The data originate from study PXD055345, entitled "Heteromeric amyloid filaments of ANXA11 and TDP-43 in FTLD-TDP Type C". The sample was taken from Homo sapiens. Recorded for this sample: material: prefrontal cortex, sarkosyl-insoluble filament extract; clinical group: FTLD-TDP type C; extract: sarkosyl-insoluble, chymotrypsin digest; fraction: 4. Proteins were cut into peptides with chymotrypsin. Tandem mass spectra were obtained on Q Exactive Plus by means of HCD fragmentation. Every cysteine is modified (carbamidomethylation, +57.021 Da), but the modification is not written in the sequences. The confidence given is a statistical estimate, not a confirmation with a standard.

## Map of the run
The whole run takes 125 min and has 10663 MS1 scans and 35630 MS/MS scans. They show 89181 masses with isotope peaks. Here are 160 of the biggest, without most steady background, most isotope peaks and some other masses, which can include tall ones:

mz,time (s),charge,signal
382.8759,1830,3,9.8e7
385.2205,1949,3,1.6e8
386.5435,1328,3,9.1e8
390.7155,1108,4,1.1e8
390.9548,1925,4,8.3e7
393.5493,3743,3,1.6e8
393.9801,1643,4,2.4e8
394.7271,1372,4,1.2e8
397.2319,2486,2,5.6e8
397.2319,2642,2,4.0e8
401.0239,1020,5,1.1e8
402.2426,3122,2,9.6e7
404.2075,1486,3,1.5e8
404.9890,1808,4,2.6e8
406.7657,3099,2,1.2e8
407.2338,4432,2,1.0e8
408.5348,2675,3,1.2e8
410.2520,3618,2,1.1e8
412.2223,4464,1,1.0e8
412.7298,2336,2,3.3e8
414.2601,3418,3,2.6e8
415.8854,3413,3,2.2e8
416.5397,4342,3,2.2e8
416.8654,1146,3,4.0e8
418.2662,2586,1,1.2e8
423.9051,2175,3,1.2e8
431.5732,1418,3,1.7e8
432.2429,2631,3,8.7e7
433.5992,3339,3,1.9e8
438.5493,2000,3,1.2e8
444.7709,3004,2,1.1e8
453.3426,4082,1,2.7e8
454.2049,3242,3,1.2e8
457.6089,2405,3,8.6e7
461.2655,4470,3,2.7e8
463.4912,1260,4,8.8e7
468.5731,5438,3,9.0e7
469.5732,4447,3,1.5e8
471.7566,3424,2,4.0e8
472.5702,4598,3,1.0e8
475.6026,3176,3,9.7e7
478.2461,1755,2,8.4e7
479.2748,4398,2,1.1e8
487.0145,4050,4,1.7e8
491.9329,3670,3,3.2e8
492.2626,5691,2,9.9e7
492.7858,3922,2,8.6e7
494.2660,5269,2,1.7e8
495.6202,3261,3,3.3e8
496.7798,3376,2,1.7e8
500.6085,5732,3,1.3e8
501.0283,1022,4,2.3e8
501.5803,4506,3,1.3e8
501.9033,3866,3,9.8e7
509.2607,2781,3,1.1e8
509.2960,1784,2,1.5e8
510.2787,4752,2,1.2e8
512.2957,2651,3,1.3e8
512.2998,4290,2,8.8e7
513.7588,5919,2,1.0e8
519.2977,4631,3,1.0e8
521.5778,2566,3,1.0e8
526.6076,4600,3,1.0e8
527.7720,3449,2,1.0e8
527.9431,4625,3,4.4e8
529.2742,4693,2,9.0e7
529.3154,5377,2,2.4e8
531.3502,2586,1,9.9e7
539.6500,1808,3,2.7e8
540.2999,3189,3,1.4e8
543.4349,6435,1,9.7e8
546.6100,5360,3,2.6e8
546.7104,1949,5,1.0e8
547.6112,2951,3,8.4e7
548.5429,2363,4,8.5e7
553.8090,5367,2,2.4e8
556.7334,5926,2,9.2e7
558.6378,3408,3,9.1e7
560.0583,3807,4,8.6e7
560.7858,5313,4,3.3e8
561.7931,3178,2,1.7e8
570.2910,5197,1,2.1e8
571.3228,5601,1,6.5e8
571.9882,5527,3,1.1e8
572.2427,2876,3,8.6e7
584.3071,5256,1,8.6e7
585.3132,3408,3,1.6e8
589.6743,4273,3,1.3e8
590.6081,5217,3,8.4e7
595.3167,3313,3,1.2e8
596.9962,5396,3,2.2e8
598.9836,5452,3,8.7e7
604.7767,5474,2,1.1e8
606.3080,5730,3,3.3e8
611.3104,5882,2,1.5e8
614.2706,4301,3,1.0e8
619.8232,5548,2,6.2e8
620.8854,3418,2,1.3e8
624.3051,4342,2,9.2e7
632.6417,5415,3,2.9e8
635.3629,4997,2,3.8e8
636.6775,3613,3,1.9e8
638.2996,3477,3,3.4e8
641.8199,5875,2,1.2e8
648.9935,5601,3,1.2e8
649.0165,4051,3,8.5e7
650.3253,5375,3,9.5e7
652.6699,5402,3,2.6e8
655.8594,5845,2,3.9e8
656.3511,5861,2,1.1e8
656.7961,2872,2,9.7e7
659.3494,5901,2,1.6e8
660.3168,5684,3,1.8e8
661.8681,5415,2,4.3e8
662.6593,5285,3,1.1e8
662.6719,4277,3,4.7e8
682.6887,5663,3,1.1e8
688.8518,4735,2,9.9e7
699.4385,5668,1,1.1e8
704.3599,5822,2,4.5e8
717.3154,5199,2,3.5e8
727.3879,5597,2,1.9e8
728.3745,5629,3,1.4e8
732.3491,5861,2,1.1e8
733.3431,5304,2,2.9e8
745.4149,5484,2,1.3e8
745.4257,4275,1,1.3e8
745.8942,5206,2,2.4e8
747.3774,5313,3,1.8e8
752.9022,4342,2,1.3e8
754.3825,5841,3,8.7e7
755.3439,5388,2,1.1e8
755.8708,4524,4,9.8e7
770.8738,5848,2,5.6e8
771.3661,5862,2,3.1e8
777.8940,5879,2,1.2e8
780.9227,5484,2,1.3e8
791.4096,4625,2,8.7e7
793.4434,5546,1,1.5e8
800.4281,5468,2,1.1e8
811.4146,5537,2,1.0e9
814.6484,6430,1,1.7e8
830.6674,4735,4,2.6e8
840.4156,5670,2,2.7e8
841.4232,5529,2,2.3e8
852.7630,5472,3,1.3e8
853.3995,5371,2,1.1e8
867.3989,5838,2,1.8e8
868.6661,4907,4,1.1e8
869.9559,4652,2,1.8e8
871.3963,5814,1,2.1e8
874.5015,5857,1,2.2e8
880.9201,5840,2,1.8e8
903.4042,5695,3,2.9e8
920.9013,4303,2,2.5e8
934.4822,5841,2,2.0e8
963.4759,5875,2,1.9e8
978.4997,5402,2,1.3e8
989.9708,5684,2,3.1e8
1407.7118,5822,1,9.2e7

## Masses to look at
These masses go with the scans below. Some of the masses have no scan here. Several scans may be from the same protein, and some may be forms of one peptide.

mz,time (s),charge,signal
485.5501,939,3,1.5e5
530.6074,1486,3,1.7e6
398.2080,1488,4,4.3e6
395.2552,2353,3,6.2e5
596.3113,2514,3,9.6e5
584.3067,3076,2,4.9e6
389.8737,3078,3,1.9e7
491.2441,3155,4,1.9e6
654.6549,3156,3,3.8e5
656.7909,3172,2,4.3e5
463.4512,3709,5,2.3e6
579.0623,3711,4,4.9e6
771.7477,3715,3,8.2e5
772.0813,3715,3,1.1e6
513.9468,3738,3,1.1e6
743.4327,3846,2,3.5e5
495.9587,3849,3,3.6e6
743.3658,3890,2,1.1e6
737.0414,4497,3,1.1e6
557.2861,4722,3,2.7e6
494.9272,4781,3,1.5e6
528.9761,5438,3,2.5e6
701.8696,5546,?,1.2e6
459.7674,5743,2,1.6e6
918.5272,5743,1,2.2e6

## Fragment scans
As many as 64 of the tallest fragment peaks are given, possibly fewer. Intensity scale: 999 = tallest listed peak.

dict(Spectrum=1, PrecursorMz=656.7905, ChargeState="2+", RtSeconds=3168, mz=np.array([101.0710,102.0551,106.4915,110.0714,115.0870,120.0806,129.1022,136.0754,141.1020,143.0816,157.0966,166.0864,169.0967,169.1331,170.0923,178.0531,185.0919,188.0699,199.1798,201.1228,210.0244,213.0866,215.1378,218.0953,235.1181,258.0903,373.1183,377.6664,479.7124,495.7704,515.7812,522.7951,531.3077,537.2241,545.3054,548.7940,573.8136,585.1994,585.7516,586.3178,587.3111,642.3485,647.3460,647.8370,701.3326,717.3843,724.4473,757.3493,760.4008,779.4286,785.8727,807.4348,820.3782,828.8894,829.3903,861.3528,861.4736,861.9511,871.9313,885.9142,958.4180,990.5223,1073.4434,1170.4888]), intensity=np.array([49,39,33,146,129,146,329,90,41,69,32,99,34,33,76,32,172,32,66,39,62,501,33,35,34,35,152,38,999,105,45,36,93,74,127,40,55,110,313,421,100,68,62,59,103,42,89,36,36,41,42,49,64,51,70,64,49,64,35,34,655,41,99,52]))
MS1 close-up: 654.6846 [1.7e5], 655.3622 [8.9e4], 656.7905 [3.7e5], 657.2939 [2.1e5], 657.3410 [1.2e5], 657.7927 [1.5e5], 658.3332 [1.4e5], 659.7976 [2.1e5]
Peptide matches:
  AAPDPCDPQRW	99%
Peak identities:
701.3326 y5+
861.3528 y6+
958.4180 y7+
479.7124 y7++
1073.4434 y8+
537.2241 y8++
1170.4888 y9+
585.7516 y9++
143.0816 b2+
115.0870 a2+
141.1020 internal AP-CO
169.0967 internal AP
185.0919 internal PD-CO
213.0866 internal PD
258.0903 internal PC
373.1183 internal DPC
585.1994 internal PDPCD
101.0710 imm Q

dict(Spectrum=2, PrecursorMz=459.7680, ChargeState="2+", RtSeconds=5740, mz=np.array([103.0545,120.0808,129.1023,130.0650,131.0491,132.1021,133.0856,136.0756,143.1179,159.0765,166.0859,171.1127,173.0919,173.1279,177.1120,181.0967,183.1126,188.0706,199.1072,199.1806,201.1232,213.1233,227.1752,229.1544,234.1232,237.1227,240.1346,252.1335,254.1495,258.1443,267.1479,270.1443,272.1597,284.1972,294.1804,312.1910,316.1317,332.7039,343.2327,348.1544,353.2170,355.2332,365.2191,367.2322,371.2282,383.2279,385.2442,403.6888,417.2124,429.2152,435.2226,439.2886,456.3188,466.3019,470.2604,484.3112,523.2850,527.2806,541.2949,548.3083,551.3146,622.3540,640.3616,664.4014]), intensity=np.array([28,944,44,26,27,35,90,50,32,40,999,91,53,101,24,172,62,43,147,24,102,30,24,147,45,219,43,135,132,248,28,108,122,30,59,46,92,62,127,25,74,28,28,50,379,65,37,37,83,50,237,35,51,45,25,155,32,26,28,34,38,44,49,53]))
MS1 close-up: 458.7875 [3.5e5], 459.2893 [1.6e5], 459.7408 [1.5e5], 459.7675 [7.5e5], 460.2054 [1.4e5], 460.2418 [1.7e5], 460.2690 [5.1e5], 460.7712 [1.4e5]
Peptide matches:
  ISAVLPTAF	99%
Peak identities:
166.0859 y1+
237.1227 y2+
435.2226 y4+
548.3083 y5+
201.1232 b2+
272.1597 b3+
371.2282 b4+
484.3112 b5+
417.2124 y4-H2O+
183.1126 b2-H2O+
254.1495 b3-H2O+
353.2170 b4-H2O+
466.3019 b5-H2O+
664.4014 b7-H2O+
173.1279 a2+
343.2327 a4+
456.3188 a5+
143.1179 internal AV-CO
159.0765 internal SA
171.1127 internal AV
173.0919 internal TA
181.0967 internal PT-H2O
199.1072 internal PT
240.1346 internal SAV-H2O
252.1335 internal PTA-H2O
258.1443 internal SAV
270.1443 internal PTA
284.1972 internal AVL
294.1804 internal LPT-H2O
312.1910 internal LPT
383.2279 internal LPTA
120.0808 imm F

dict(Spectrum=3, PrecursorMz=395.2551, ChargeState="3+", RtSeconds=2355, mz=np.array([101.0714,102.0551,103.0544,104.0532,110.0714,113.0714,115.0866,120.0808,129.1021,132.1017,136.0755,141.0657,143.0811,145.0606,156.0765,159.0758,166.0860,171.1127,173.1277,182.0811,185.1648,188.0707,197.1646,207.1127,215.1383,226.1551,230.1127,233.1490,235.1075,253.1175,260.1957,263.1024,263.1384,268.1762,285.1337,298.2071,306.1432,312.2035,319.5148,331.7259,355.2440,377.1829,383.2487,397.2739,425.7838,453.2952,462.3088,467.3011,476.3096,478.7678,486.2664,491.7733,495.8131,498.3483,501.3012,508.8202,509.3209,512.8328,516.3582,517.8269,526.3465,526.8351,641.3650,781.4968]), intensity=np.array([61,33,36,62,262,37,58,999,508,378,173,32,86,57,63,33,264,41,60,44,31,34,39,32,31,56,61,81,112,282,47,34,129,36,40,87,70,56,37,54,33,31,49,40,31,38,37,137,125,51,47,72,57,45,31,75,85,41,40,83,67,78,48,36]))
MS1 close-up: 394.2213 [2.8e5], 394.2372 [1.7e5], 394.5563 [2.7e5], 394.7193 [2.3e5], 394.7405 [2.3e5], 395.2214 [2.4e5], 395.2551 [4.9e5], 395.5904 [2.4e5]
Peptide matches:
  KRAPKVLGTTL	99%
Peak identities:
132.1017 y1+
233.1490 y2+
453.2952 b4+
397.2739 b7++
425.7838 b8++
476.3096 b9++
526.8351 b10++
215.1383 y2-H2O+
268.1762 b2-NH3+
331.7259 b6-H2O++
467.3011 b9-H2O++
517.8269 b10-H2O++

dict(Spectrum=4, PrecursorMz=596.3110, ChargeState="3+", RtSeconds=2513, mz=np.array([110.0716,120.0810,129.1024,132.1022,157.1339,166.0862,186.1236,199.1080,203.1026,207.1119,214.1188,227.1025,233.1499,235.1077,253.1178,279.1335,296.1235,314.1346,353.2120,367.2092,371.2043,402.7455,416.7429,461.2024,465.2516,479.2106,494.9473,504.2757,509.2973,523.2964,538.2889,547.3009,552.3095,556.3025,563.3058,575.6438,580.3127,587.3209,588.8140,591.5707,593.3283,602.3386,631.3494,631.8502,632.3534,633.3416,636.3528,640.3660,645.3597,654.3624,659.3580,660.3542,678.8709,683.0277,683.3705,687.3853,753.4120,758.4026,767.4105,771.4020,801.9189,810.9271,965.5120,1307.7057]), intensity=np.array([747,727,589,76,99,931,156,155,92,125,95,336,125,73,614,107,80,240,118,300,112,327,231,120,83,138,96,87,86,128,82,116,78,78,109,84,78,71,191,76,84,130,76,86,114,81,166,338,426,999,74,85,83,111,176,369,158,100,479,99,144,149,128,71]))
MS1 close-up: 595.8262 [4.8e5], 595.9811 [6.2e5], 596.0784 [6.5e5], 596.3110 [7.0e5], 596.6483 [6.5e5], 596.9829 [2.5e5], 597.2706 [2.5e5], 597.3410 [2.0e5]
Peptide matches:
  ALQARKGGHSSTLPESF via the M+1 peak	90%
Peak identities:
166.0862 y1+
253.1178 y2+
479.2106 y4+
547.3009 b11++
1307.7057 b13+
654.3624 b13++
767.4105 b15++
810.9271 b16++
235.1077 y2-H2O+
461.2024 y4-H2O+
523.2964 b5-NH3+
538.2889 b11-H2O++
588.8140 b12-H2O++
645.3597 b13-H2O++
758.4026 b15-H2O++
801.9189 b16-H2O++
157.1339 a2+
186.1236 internal KG
199.1080 internal PE-CO
227.1025 internal PE
296.1235 internal PES-H2O
314.1346 internal PES
110.0716 imm H
120.0810 imm F

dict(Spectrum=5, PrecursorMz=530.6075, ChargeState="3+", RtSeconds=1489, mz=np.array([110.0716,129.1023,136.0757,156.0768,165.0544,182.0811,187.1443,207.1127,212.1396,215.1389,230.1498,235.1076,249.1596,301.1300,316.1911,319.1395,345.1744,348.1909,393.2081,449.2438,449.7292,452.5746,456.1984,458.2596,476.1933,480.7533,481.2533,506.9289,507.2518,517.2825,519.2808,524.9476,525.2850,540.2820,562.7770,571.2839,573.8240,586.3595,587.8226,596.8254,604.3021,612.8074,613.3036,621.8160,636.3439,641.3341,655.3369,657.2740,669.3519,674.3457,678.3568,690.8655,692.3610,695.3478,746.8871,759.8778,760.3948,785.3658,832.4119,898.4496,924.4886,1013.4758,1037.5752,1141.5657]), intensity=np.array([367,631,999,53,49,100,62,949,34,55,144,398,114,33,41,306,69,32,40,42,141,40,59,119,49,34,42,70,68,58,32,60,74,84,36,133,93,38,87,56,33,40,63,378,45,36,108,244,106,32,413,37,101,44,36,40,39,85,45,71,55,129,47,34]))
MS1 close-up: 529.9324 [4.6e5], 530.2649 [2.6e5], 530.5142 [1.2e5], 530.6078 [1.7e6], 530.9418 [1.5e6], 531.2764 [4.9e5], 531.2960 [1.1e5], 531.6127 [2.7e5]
Peptide matches:
  AYITKDLKSNHHY	99%
Peak identities:
182.0811 y1+
319.1395 y2+
456.1984 y3+
657.2740 y5+
785.3658 y6+
898.4496 y7+
449.7292 y7++
1013.4758 y8+
1141.5657 y9+
571.2839 y9++
621.8160 y10++
678.3568 y11++
452.5746 y11+++
759.8778 y12++
506.9289 y12+++
235.1076 b2+
348.1909 b3+
449.2438 b4+
692.3610 b6+
636.3439 b11++
301.1300 y2-H2O+
562.7770 y9-NH3++
612.8074 y10-H2O++
613.3036 y10-NH3++
669.3519 y11-H2O++
674.3457 b6-H2O+
207.1127 a2+
187.1443 internal IT-CO
212.1396 internal TK-H2O
215.1389 internal IT
230.1498 internal TK
345.1744 internal TKD
458.2596 internal ITKD
110.0716 imm H
136.0757 imm Y

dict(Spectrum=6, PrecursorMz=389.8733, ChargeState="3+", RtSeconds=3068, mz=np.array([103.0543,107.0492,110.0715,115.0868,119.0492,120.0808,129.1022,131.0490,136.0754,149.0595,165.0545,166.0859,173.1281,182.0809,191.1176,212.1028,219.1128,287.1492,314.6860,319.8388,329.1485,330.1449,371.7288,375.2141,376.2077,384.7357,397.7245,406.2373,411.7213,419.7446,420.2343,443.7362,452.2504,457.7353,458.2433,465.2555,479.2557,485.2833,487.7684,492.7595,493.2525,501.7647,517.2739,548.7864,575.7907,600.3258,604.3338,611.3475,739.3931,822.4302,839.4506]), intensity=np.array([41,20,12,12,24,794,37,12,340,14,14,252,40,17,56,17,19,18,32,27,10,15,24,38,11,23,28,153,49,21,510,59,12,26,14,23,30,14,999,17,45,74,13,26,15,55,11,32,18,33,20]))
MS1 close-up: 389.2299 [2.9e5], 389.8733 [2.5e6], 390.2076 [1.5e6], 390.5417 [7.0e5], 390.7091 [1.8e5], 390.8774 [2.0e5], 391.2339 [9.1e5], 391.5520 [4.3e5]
Peptide matches:
  AFRPRPNYF	99%
Peak identities:
166.0859 y1+
329.1485 y2+
548.7864 y8++
219.1128 b2+
375.2141 b3+
314.6860 b5++
420.2343 b7++
501.7647 b8++
822.4302 b7-NH3+
411.7213 b7-NH3++
492.7595 b8-H2O++
493.2525 b8-NH3++
191.1176 a2+
212.1028 internal PN
465.2555 internal PRPN
120.0808 imm F
136.0754 imm Y

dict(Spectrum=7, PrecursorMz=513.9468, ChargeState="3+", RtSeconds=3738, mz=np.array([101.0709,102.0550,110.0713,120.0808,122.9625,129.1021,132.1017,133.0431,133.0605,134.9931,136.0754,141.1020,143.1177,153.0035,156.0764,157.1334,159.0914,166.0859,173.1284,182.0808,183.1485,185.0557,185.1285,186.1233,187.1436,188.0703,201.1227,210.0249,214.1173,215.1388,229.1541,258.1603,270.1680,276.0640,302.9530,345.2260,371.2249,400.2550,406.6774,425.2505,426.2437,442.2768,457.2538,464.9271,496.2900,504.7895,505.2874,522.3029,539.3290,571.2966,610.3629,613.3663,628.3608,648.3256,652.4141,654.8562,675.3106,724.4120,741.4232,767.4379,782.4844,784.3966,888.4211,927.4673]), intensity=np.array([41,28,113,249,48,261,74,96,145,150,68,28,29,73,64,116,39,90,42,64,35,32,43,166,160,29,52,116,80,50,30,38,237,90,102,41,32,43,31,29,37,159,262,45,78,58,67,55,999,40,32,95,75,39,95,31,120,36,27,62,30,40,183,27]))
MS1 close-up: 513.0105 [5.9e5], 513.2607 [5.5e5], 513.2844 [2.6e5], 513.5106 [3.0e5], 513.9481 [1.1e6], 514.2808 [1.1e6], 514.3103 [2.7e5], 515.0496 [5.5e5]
Peptide matches: none found

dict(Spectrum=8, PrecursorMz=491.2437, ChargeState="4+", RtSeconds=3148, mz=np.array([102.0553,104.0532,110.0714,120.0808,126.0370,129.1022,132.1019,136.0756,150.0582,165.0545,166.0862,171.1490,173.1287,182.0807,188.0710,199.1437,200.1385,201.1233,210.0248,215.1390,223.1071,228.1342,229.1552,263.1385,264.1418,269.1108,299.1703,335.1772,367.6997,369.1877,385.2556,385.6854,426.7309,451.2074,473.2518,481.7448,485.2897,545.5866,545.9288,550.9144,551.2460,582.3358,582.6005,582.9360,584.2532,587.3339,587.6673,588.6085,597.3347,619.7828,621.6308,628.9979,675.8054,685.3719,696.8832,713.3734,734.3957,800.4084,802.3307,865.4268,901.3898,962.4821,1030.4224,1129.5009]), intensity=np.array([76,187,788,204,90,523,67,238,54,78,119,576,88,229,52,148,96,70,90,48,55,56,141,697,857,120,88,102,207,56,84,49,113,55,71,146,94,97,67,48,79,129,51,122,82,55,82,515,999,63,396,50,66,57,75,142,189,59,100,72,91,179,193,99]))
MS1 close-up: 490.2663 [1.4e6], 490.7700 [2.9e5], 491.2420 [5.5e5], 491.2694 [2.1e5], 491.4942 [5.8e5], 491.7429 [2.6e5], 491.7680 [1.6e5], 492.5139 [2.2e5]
Peptide matches:
  VVERQPCMPMHPDRPL	99%
Peak identities:
132.1019 y1+
229.1552 y2+
385.2556 y3+
597.3347 y5+
299.1703 y5++
734.3957 y6+
367.6997 y6++
865.4268 y7+
962.4821 y8+
481.7448 y8++
675.8054 y11++
545.5866 y13+++
588.6085 y14+++
621.6308 y15+++
199.1437 b2+
171.1490 a2+
369.1877 internal PDR
102.0553 imm E
104.0532 imm M
110.0714 imm H

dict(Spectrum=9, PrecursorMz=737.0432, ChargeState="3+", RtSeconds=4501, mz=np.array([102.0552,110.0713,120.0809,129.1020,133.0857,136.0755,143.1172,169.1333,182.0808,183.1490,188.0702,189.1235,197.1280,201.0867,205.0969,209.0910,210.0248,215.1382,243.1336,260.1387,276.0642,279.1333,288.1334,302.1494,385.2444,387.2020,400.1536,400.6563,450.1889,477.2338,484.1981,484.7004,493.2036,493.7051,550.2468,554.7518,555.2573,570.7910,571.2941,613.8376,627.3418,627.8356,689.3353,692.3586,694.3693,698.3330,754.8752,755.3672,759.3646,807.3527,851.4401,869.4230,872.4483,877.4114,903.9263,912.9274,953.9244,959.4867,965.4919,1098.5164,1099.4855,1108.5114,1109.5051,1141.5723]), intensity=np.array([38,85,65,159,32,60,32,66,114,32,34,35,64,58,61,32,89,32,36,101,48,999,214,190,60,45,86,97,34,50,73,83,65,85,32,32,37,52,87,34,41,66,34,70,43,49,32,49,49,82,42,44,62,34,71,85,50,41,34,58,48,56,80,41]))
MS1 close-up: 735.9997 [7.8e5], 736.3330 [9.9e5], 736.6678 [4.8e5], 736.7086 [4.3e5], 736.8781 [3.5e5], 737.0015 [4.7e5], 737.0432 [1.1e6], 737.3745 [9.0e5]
Peptide matches:
  TWVEKDISGKTQIQSVEPY via the M+1 peak	90%
Peak identities:
182.0808 y1+
279.1333 y2+
288.1334 b2+
387.2020 b3+
759.3646 b6+
872.4483 b7+
959.4867 b8+
851.4401 b15++
965.4919 b17++
260.1387 a2+
102.0552 imm E
136.0755 imm Y

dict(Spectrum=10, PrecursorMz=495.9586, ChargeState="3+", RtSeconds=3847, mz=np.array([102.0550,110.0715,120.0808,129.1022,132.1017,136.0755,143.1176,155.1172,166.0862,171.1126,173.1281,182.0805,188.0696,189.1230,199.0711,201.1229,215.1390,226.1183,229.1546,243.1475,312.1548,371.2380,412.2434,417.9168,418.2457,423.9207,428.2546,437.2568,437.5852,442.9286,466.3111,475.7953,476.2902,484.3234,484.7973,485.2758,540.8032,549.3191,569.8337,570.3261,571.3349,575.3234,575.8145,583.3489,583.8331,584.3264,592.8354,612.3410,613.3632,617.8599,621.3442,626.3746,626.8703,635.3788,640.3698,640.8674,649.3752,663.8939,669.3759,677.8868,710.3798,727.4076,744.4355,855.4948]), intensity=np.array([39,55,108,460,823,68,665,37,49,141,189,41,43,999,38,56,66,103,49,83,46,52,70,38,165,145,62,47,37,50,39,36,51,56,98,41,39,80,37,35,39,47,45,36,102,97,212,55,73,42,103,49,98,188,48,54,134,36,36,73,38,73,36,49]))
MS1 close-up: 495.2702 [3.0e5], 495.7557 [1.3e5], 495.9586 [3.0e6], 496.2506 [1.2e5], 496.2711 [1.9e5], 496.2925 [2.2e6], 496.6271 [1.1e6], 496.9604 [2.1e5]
Peptide matches:
  KNKIENKIESIGL	99%
Peak identities:
132.1017 y1+
189.1230 y2+
437.2568 y8++
243.1475 b2+
371.2380 b3+
484.3234 b4+
613.3632 b5+
727.4076 b6+
855.4948 b7+
428.2546 b7++
484.7973 b8++
549.3191 b9++
592.8354 b10++
649.3752 b11++
677.8868 b12++
171.1126 y2-H2O+
226.1183 b2-NH3+
466.3111 b4-H2O+
710.3798 b6-NH3+
475.7953 b8-H2O++
540.8032 b9-NH3++
583.8331 b10-H2O++
584.3264 b10-NH3++
640.3698 b11-H2O++
640.8674 b11-NH3++
669.3759 b12-NH3++
173.1281 internal SI-CO
201.1229 internal SI
102.0550 imm E

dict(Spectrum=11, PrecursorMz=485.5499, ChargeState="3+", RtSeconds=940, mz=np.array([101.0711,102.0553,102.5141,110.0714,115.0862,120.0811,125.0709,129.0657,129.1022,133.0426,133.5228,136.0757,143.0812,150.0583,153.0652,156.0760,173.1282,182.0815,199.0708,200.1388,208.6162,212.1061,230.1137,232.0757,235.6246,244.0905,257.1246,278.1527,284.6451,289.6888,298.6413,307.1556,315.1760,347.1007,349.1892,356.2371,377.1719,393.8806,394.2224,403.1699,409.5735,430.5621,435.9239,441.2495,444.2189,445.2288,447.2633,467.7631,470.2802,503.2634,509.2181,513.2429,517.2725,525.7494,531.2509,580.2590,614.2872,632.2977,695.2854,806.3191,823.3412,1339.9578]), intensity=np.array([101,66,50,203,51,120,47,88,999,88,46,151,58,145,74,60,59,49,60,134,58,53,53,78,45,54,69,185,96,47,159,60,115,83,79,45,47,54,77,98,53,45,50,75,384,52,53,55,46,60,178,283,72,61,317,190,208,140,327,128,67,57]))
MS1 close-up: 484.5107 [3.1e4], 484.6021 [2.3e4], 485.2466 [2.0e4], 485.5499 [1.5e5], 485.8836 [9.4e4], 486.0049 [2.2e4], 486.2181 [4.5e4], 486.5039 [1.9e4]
Peptide matches:
  RGTESTQDACAKM	99%
Peak identities:
150.0583 y1+
278.1527 y2+
349.1892 y3+
509.2181 y4+
580.2590 y5+
695.2854 y6+
823.3412 y7+
315.1760 b3+
444.2189 b4+
531.2509 b5+
632.2977 b6+
806.3191 y7-NH3+
403.1699 y7-H2O++
513.2429 b5-H2O+
257.1246 b5-H2O++
614.2872 b6-H2O+
200.1388 internal AK
230.1137 internal TQ
232.0757 internal AC
244.0905 internal QD
347.1007 internal DAC
101.0711 imm Q
102.0553 imm E
133.0426 imm C(cam)

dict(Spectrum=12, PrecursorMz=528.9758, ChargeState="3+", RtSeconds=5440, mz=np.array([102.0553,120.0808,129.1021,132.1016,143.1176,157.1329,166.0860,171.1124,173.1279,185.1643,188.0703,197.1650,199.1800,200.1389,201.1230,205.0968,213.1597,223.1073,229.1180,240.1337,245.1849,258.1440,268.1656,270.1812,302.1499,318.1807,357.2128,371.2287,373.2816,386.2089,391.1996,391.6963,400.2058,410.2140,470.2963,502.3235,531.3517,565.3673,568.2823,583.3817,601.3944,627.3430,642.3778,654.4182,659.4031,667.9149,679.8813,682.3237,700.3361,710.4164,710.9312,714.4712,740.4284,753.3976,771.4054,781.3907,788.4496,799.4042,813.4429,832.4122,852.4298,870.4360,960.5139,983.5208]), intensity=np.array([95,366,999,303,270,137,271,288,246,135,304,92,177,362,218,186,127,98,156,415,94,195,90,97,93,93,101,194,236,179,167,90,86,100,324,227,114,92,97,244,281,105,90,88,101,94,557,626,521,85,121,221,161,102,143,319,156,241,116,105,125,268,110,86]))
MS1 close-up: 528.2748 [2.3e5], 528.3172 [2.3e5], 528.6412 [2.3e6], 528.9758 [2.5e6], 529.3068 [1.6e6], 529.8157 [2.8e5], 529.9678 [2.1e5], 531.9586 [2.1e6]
Peptide matches:
  EAARTGNVALVEKLL via the M+1 peak	99%
Peak identities:
132.1016 y1+
245.1849 y2+
373.2816 y3+
502.3235 y4+
601.3944 y5+
714.4712 y6+
700.3361 b7+
799.4042 b8+
400.2058 b8++
870.4360 b9+
983.5208 b10+
583.3817 y5-H2O+
410.2140 b4-H2O+
568.2823 b6-H2O+
682.3237 b7-H2O+
781.3907 b8-H2O+
391.1996 b8-H2O++
391.6963 b8-NH3++
852.4298 b9-H2O+
102.0553 a1+
771.4054 a8+
357.2128 internal VEK
371.2287 internal EKL
470.2963 internal LVEK

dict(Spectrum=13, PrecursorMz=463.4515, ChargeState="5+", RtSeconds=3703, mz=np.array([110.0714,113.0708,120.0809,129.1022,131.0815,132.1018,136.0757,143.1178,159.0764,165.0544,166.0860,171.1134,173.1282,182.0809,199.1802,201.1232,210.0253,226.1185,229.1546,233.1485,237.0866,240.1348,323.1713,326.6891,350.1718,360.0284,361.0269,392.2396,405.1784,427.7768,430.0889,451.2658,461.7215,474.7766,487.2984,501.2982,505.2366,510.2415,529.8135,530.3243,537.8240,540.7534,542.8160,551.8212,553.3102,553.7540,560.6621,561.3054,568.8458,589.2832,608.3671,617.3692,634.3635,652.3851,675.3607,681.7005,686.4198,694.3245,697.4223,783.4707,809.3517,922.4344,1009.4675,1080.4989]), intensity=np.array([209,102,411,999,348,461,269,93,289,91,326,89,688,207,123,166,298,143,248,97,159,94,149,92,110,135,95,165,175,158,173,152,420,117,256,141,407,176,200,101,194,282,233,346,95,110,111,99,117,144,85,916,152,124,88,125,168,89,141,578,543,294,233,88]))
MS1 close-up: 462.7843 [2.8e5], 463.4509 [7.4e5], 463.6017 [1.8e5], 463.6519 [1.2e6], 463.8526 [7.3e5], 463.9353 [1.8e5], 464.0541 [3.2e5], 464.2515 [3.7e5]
Peptide matches:
  ASLGDRLHDDPPQKPPRSITL	90%
Peak identities:
132.1018 y1+
233.1485 y2+
686.4198 y6+
783.4707 y7+
392.2396 y7++
568.8458 y10++
617.3692 y11++
159.0764 b2+
1080.4989 b10+
540.7534 b10++
589.2832 b11++
608.3671 y11-H2O++
131.0815 a2+
323.1713 internal PPQ
451.2658 internal PPQK
110.0714 imm H

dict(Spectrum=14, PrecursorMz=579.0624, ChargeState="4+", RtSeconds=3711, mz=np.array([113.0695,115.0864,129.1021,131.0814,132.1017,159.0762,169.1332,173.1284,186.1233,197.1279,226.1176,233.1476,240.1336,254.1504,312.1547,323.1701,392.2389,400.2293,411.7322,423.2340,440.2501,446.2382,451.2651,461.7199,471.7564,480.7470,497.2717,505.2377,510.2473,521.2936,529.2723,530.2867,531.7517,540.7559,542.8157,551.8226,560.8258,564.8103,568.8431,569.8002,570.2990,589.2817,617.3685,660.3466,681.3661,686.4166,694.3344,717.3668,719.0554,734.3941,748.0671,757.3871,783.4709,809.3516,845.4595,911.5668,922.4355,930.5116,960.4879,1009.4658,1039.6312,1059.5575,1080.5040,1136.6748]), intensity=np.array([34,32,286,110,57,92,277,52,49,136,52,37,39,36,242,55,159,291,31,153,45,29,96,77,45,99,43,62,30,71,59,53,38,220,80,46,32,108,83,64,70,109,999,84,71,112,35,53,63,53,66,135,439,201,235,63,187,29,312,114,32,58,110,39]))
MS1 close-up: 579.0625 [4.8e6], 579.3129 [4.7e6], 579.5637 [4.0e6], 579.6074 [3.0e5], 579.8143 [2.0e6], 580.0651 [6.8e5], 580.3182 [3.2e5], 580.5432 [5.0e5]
Same neutral mass as scan 13, at another charge and at about the same time. The peaks in common include that scan's b11++, y1+, y2+, y6+, y7+, y7++, y10++ and y11++.
Peptide matches:
  ASLGDRLHDDPPQKPPRSITL	99%
Peak identities:
132.1017 y1+
233.1476 y2+
686.4166 y6+
783.4709 y7+
392.2389 y7++
911.5668 y8+
1039.6312 y9+
1136.6748 y10+
568.8431 y10++
617.3685 y11++
681.3661 y18+++
719.0554 y19+++
748.0671 y20+++
159.0762 b2+
1080.5040 b10+
540.7559 b10++
589.2817 b11++
254.1504 b3-H2O+
531.7517 b10-H2O++
131.0814 a2+
226.1176 internal PQ
323.1701 internal PPQ
451.2651 internal PPQK

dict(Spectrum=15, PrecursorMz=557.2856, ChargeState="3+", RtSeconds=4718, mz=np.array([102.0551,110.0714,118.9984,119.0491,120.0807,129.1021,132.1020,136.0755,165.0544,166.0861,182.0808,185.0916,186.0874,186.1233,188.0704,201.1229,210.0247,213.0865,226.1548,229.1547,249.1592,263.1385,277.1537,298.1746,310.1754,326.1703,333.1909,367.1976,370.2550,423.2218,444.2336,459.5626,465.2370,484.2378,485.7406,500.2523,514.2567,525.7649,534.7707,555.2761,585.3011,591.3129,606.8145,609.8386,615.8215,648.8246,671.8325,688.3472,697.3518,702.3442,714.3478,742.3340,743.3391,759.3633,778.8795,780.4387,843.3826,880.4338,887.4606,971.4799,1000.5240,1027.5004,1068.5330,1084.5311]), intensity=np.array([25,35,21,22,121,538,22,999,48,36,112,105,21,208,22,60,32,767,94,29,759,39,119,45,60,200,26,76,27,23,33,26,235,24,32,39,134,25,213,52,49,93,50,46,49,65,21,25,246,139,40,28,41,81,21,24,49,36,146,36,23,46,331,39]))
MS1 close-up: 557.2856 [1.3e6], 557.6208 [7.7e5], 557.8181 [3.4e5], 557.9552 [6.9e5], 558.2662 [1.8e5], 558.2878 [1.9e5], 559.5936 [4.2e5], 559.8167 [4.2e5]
Peptide matches:
  LYPDIPKEEAFGKY	99%
Peak identities:
182.0808 y1+
310.1754 y2+
367.1976 y3+
585.3011 y5+
714.3478 y6+
843.3826 y7+
971.4799 y8+
1068.5330 y9+
534.7707 y9++
591.3129 y10++
648.8246 y11++
697.3518 y12++
465.2370 y12+++
778.8795 y13++
277.1537 b2+
525.7649 y9-H2O++
688.3472 y12-H2O++
671.8325 b12-H2O++
249.1592 a2+
185.0916 internal PD-CO
186.1233 internal GK
213.0865 internal PD
226.1548 internal PK
326.1703 internal PDI
333.1909 internal FGK
423.2218 internal PDIP
484.2378 internal PKEE
555.2761 internal PKEEA
702.3442 internal PKEEAF
102.0551 imm E
120.0807 imm F
136.0755 imm Y

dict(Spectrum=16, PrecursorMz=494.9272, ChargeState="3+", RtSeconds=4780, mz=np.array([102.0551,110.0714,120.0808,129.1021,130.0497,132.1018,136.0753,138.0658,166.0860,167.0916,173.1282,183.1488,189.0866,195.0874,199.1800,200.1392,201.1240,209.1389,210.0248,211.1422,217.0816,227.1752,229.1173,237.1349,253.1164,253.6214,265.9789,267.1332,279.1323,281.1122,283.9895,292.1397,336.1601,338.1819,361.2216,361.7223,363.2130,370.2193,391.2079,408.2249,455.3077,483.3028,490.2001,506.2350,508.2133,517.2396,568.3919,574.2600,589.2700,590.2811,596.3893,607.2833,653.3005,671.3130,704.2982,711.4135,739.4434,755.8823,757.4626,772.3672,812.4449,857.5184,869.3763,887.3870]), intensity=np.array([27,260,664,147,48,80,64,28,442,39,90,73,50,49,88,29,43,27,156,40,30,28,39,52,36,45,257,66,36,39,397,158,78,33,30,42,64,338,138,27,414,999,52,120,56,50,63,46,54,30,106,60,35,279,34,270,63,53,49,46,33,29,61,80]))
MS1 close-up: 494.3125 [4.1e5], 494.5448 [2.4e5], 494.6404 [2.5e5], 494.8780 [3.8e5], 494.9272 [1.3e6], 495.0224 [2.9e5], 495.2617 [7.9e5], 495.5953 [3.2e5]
Peptide matches:
  RVNLIDTPGHVDF	99%
Peak identities:
166.0860 y1+
281.1122 y2+
517.2396 y4+
574.2600 y5+
671.3130 y6+
336.1601 y6++
772.3672 y7+
887.3870 y8+
370.2193 b3+
483.3028 b4+
596.3893 b5+
711.4135 b6+
653.3005 y6-H2O+
869.3763 y8-H2O+
120.0808 b2-NH3++
455.3077 a4+
568.3919 a5+
167.0916 internal GH-CO
189.0866 internal DT-CO
195.0874 internal GH
199.1800 internal LI-CO
201.1240 internal ID-CO
209.1389 internal HV-CO
217.0816 internal DT
227.1752 internal LI
229.1173 internal ID
237.1349 internal HV
292.1397 internal PGH
391.2079 internal PGHV
506.2350 internal PGHVD
110.0714 imm H

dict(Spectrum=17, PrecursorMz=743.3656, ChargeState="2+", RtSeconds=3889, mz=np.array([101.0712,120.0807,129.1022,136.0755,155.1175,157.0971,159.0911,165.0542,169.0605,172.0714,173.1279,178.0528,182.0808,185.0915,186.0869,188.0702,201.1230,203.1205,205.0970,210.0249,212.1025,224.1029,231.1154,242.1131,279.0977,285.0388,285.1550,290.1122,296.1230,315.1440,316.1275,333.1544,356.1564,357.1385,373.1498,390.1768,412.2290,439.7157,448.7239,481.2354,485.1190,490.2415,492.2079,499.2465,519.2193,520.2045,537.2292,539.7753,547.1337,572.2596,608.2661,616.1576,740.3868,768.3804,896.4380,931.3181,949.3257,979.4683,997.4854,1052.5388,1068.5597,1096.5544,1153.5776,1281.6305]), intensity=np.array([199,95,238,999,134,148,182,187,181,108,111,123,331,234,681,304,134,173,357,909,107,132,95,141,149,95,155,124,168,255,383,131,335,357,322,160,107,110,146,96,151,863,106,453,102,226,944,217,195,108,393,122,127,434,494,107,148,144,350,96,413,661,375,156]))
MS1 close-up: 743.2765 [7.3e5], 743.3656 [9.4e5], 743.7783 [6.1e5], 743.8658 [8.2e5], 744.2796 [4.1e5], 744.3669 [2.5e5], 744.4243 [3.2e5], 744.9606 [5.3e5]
Peptide matches:
  TGPRCPVQTVGQW	99%
Peak identities:
205.0970 y1+
333.1544 y2+
390.1768 y3+
412.2290 b4+
572.2596 b5+
768.3804 b7+
896.4380 b8+
448.7239 b8++
997.4854 b9+
499.2465 b9++
1096.5544 b10+
1153.5776 b11+
1281.6305 b12+
315.1440 y2-H2O+
316.1275 y2-NH3+
373.1498 y3-NH3+
439.7157 b8-H2O++
979.4683 b9-H2O+
490.2415 b9-H2O++
539.7753 b10-H2O++
740.3868 a7+
1068.5597 a10+
285.1550 internal VGQ
101.0712 imm Q
159.0911 imm W

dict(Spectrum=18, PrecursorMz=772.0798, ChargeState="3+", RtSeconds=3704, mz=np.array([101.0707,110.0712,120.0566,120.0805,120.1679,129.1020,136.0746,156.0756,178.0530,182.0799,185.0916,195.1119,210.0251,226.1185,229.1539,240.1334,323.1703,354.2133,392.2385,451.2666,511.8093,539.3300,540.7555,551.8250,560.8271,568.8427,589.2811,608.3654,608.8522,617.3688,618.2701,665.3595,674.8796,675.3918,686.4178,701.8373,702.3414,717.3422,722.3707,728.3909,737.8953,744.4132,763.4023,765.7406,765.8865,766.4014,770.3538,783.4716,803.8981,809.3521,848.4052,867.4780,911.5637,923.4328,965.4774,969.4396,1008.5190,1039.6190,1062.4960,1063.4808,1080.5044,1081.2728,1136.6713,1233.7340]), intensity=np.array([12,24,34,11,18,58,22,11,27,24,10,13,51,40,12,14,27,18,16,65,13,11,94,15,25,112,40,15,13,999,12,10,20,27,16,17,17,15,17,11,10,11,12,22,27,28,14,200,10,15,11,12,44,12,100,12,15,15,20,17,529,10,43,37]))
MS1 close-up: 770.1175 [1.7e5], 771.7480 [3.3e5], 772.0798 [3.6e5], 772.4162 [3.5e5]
Peptide matches:
  ASLGDRLHDDPPQKPPRSITL via the M+1 peak	90%
Peak identities:
686.4178 y6+
783.4716 y7+
392.2385 y7++
911.5637 y8+
1039.6190 y9+
1136.6713 y10+
568.8427 y10++
1233.7340 y11+
617.3688 y11++
674.8796 y12++
965.4774 b9+
1080.5044 b10+
540.7555 b10++
589.2811 b11++
701.8373 b13++
765.8865 b14++
608.3654 y11-H2O++
608.8522 y11-NH3++
1062.4960 b10-H2O+
1063.4808 b10-NH3+
765.7406 p-H2O+++
195.1119 internal PP
226.1185 internal PQ
323.1703 internal PPQ
354.2133 internal PQK
451.2666 internal PPQK
101.0707 imm Q
110.0712 imm H
702.3414 b13++ 13C

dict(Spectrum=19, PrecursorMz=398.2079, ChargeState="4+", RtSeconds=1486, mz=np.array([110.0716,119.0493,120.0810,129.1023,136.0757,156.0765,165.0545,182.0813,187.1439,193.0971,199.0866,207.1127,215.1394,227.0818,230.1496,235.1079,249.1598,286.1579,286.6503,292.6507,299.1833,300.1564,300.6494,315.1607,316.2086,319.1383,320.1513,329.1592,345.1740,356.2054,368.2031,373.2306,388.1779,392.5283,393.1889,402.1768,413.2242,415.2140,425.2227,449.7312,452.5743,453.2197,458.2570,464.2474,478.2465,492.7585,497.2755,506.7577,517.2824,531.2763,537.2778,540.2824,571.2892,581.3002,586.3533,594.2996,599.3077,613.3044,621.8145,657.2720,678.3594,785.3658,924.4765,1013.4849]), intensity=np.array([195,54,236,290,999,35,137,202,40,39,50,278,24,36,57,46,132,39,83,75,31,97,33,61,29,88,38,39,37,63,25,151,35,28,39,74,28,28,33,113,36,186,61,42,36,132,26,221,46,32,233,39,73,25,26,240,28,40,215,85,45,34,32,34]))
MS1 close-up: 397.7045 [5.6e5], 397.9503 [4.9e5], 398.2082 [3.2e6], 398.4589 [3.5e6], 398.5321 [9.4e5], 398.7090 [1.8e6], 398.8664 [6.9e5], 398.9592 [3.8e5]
The same neutral mass as scan 5, at another charge and at about the same time. Recurring here: that scan's y5+, y6+, y7++, y8+, y9++, y10++, y11++ and y11+++.
Peptide matches:
  AYITKDLKSNHHY	99%
Peak identities:
182.0813 y1+
319.1383 y2+
657.2720 y5+
785.3658 y6+
393.1889 y6++
449.7312 y7++
300.1564 y7+++
1013.4849 y8+
571.2892 y9++
621.8145 y10++
678.3594 y11++
452.5743 y11+++
235.1079 b2+
613.3044 y10-NH3++
207.1127 a2+
187.1439 internal IT-CO
215.1394 internal IT
230.1496 internal TK
345.1740 internal TKD
110.0716 imm H
136.0757 imm Y

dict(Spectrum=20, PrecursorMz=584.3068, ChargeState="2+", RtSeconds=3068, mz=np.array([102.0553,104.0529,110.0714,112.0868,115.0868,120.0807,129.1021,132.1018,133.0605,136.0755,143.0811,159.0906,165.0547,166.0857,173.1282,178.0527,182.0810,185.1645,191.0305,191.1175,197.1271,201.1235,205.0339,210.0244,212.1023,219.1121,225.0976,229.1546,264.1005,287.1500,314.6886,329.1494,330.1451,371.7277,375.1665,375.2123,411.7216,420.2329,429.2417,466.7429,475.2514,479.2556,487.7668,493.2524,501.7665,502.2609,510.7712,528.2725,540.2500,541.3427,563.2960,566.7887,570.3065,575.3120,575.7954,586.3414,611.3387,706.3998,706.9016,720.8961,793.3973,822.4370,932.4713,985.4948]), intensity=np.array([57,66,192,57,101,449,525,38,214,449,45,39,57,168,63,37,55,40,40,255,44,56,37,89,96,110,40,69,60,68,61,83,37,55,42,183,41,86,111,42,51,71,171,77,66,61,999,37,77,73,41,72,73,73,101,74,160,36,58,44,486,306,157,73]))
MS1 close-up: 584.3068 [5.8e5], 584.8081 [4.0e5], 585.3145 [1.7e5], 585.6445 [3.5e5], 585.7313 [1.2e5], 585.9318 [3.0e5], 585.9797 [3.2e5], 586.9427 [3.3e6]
Same neutral mass as scan 6, in a different charge state and at about the same time. Shared peaks include that scan's b2+, b3+, b5++, b7++, b8++, y1+ and y2+.
Peptide matches:
  AFRPRPNYF	99%
Peak identities:
166.0857 y1+
329.1494 y2+
540.2500 y4+
793.3973 y6+
475.2514 y7++
219.1121 b2+
375.2123 b3+
314.6886 b5++
420.2329 b7++
501.7665 b8++
932.4713 y7-NH3+
466.7429 y7-NH3++
611.3387 b5-NH3+
822.4370 b7-NH3+
411.7216 b7-NH3++
985.4948 b8-NH3+
493.2524 b8-NH3++
191.1175 a2+
575.7954 p-NH3++
212.1023 internal PN
375.1665 internal PNY
112.0868 imm R-NH3
120.0807 imm F
136.0755 imm Y

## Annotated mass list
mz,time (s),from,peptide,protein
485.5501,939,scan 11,RGTESTQDACAKM,ANKS1B (or a close relative)
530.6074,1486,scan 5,AYITKDLKSNHHY,ANKS1B
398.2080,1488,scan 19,AYITKDLKSNHHY,ANKS1B
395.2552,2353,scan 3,KRAPKVLGTTL,GDAP1
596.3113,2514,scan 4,ALQARKGGHSSTLPESF via the M+1 peak,ANKS1B
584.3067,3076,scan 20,AFRPRPNYF,GDAP1
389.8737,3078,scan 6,AFRPRPNYF,GDAP1
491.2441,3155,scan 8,VVERQPCMPMHPDRPL,STAT3
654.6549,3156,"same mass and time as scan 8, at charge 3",VVERQPCMPMHPDRPL,STAT3
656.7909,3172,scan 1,AAPDPCDPQRW,PRAF2
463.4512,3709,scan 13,ASLGDRLHDDPPQKPPRSITL,ANKS1B
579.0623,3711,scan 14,ASLGDRLHDDPPQKPPRSITL,ANKS1B
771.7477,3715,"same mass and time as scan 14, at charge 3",ASLGDRLHDDPPQKPPRSITL,ANKS1B
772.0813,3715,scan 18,ASLGDRLHDDPPQKPPRSITL via the M+1 peak,ANKS1B
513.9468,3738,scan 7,unassigned,-
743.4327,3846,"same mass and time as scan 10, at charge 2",KNKIENKIESIGL,PRAF2
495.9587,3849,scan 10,KNKIENKIESIGL,PRAF2
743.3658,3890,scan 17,TGPRCPVQTVGQW,a variant or close relative of ANKS1B
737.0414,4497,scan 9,TWVEKDISGKTQIQSVEPY via the M+1 peak,STAT3
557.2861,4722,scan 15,LYPDIPKEEAFGKY,STAT3
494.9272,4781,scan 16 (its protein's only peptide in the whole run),RVNLIDTPGHVDF,GFM2 (rests on one peptide)
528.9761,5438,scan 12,EAARTGNVALVEKLL via the M+1 peak,ANKS1B
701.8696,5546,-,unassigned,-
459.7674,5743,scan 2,ISAVLPTAF,GDAP1
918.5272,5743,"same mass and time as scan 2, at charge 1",ISAVLPTAF,GDAP1

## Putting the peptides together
- Scans 1 and 10: 2 peptides of PRA1 family protein 2 (PRAF2, O60831). These scans cover residues 23-33 and 146-158 of its 178 residues.
- Scans 2, 3, 6 and 20: 3 peptides of Ganglioside-induced differentiation-associated protein 1 (GDAP1, Q8TB36). These scans cover residues 301-309, 314-324 and 350-358 of its 358 residues.
- Scans 4, 5, 11, 12, 13, 14, 17, 18 and 19: 6 peptides of Ankyrin repeat and sterile alpha motif domain-containing protein 1B (ANKS1B, Q7Z6G8) or of its close relatives.
- Scans 8, 9 and 15: 3 peptides of Signal transducer and activator of transcription 3 (STAT3, P40763). These scans cover residues 322-337, 622-640 and 673-686 of its 770 residues.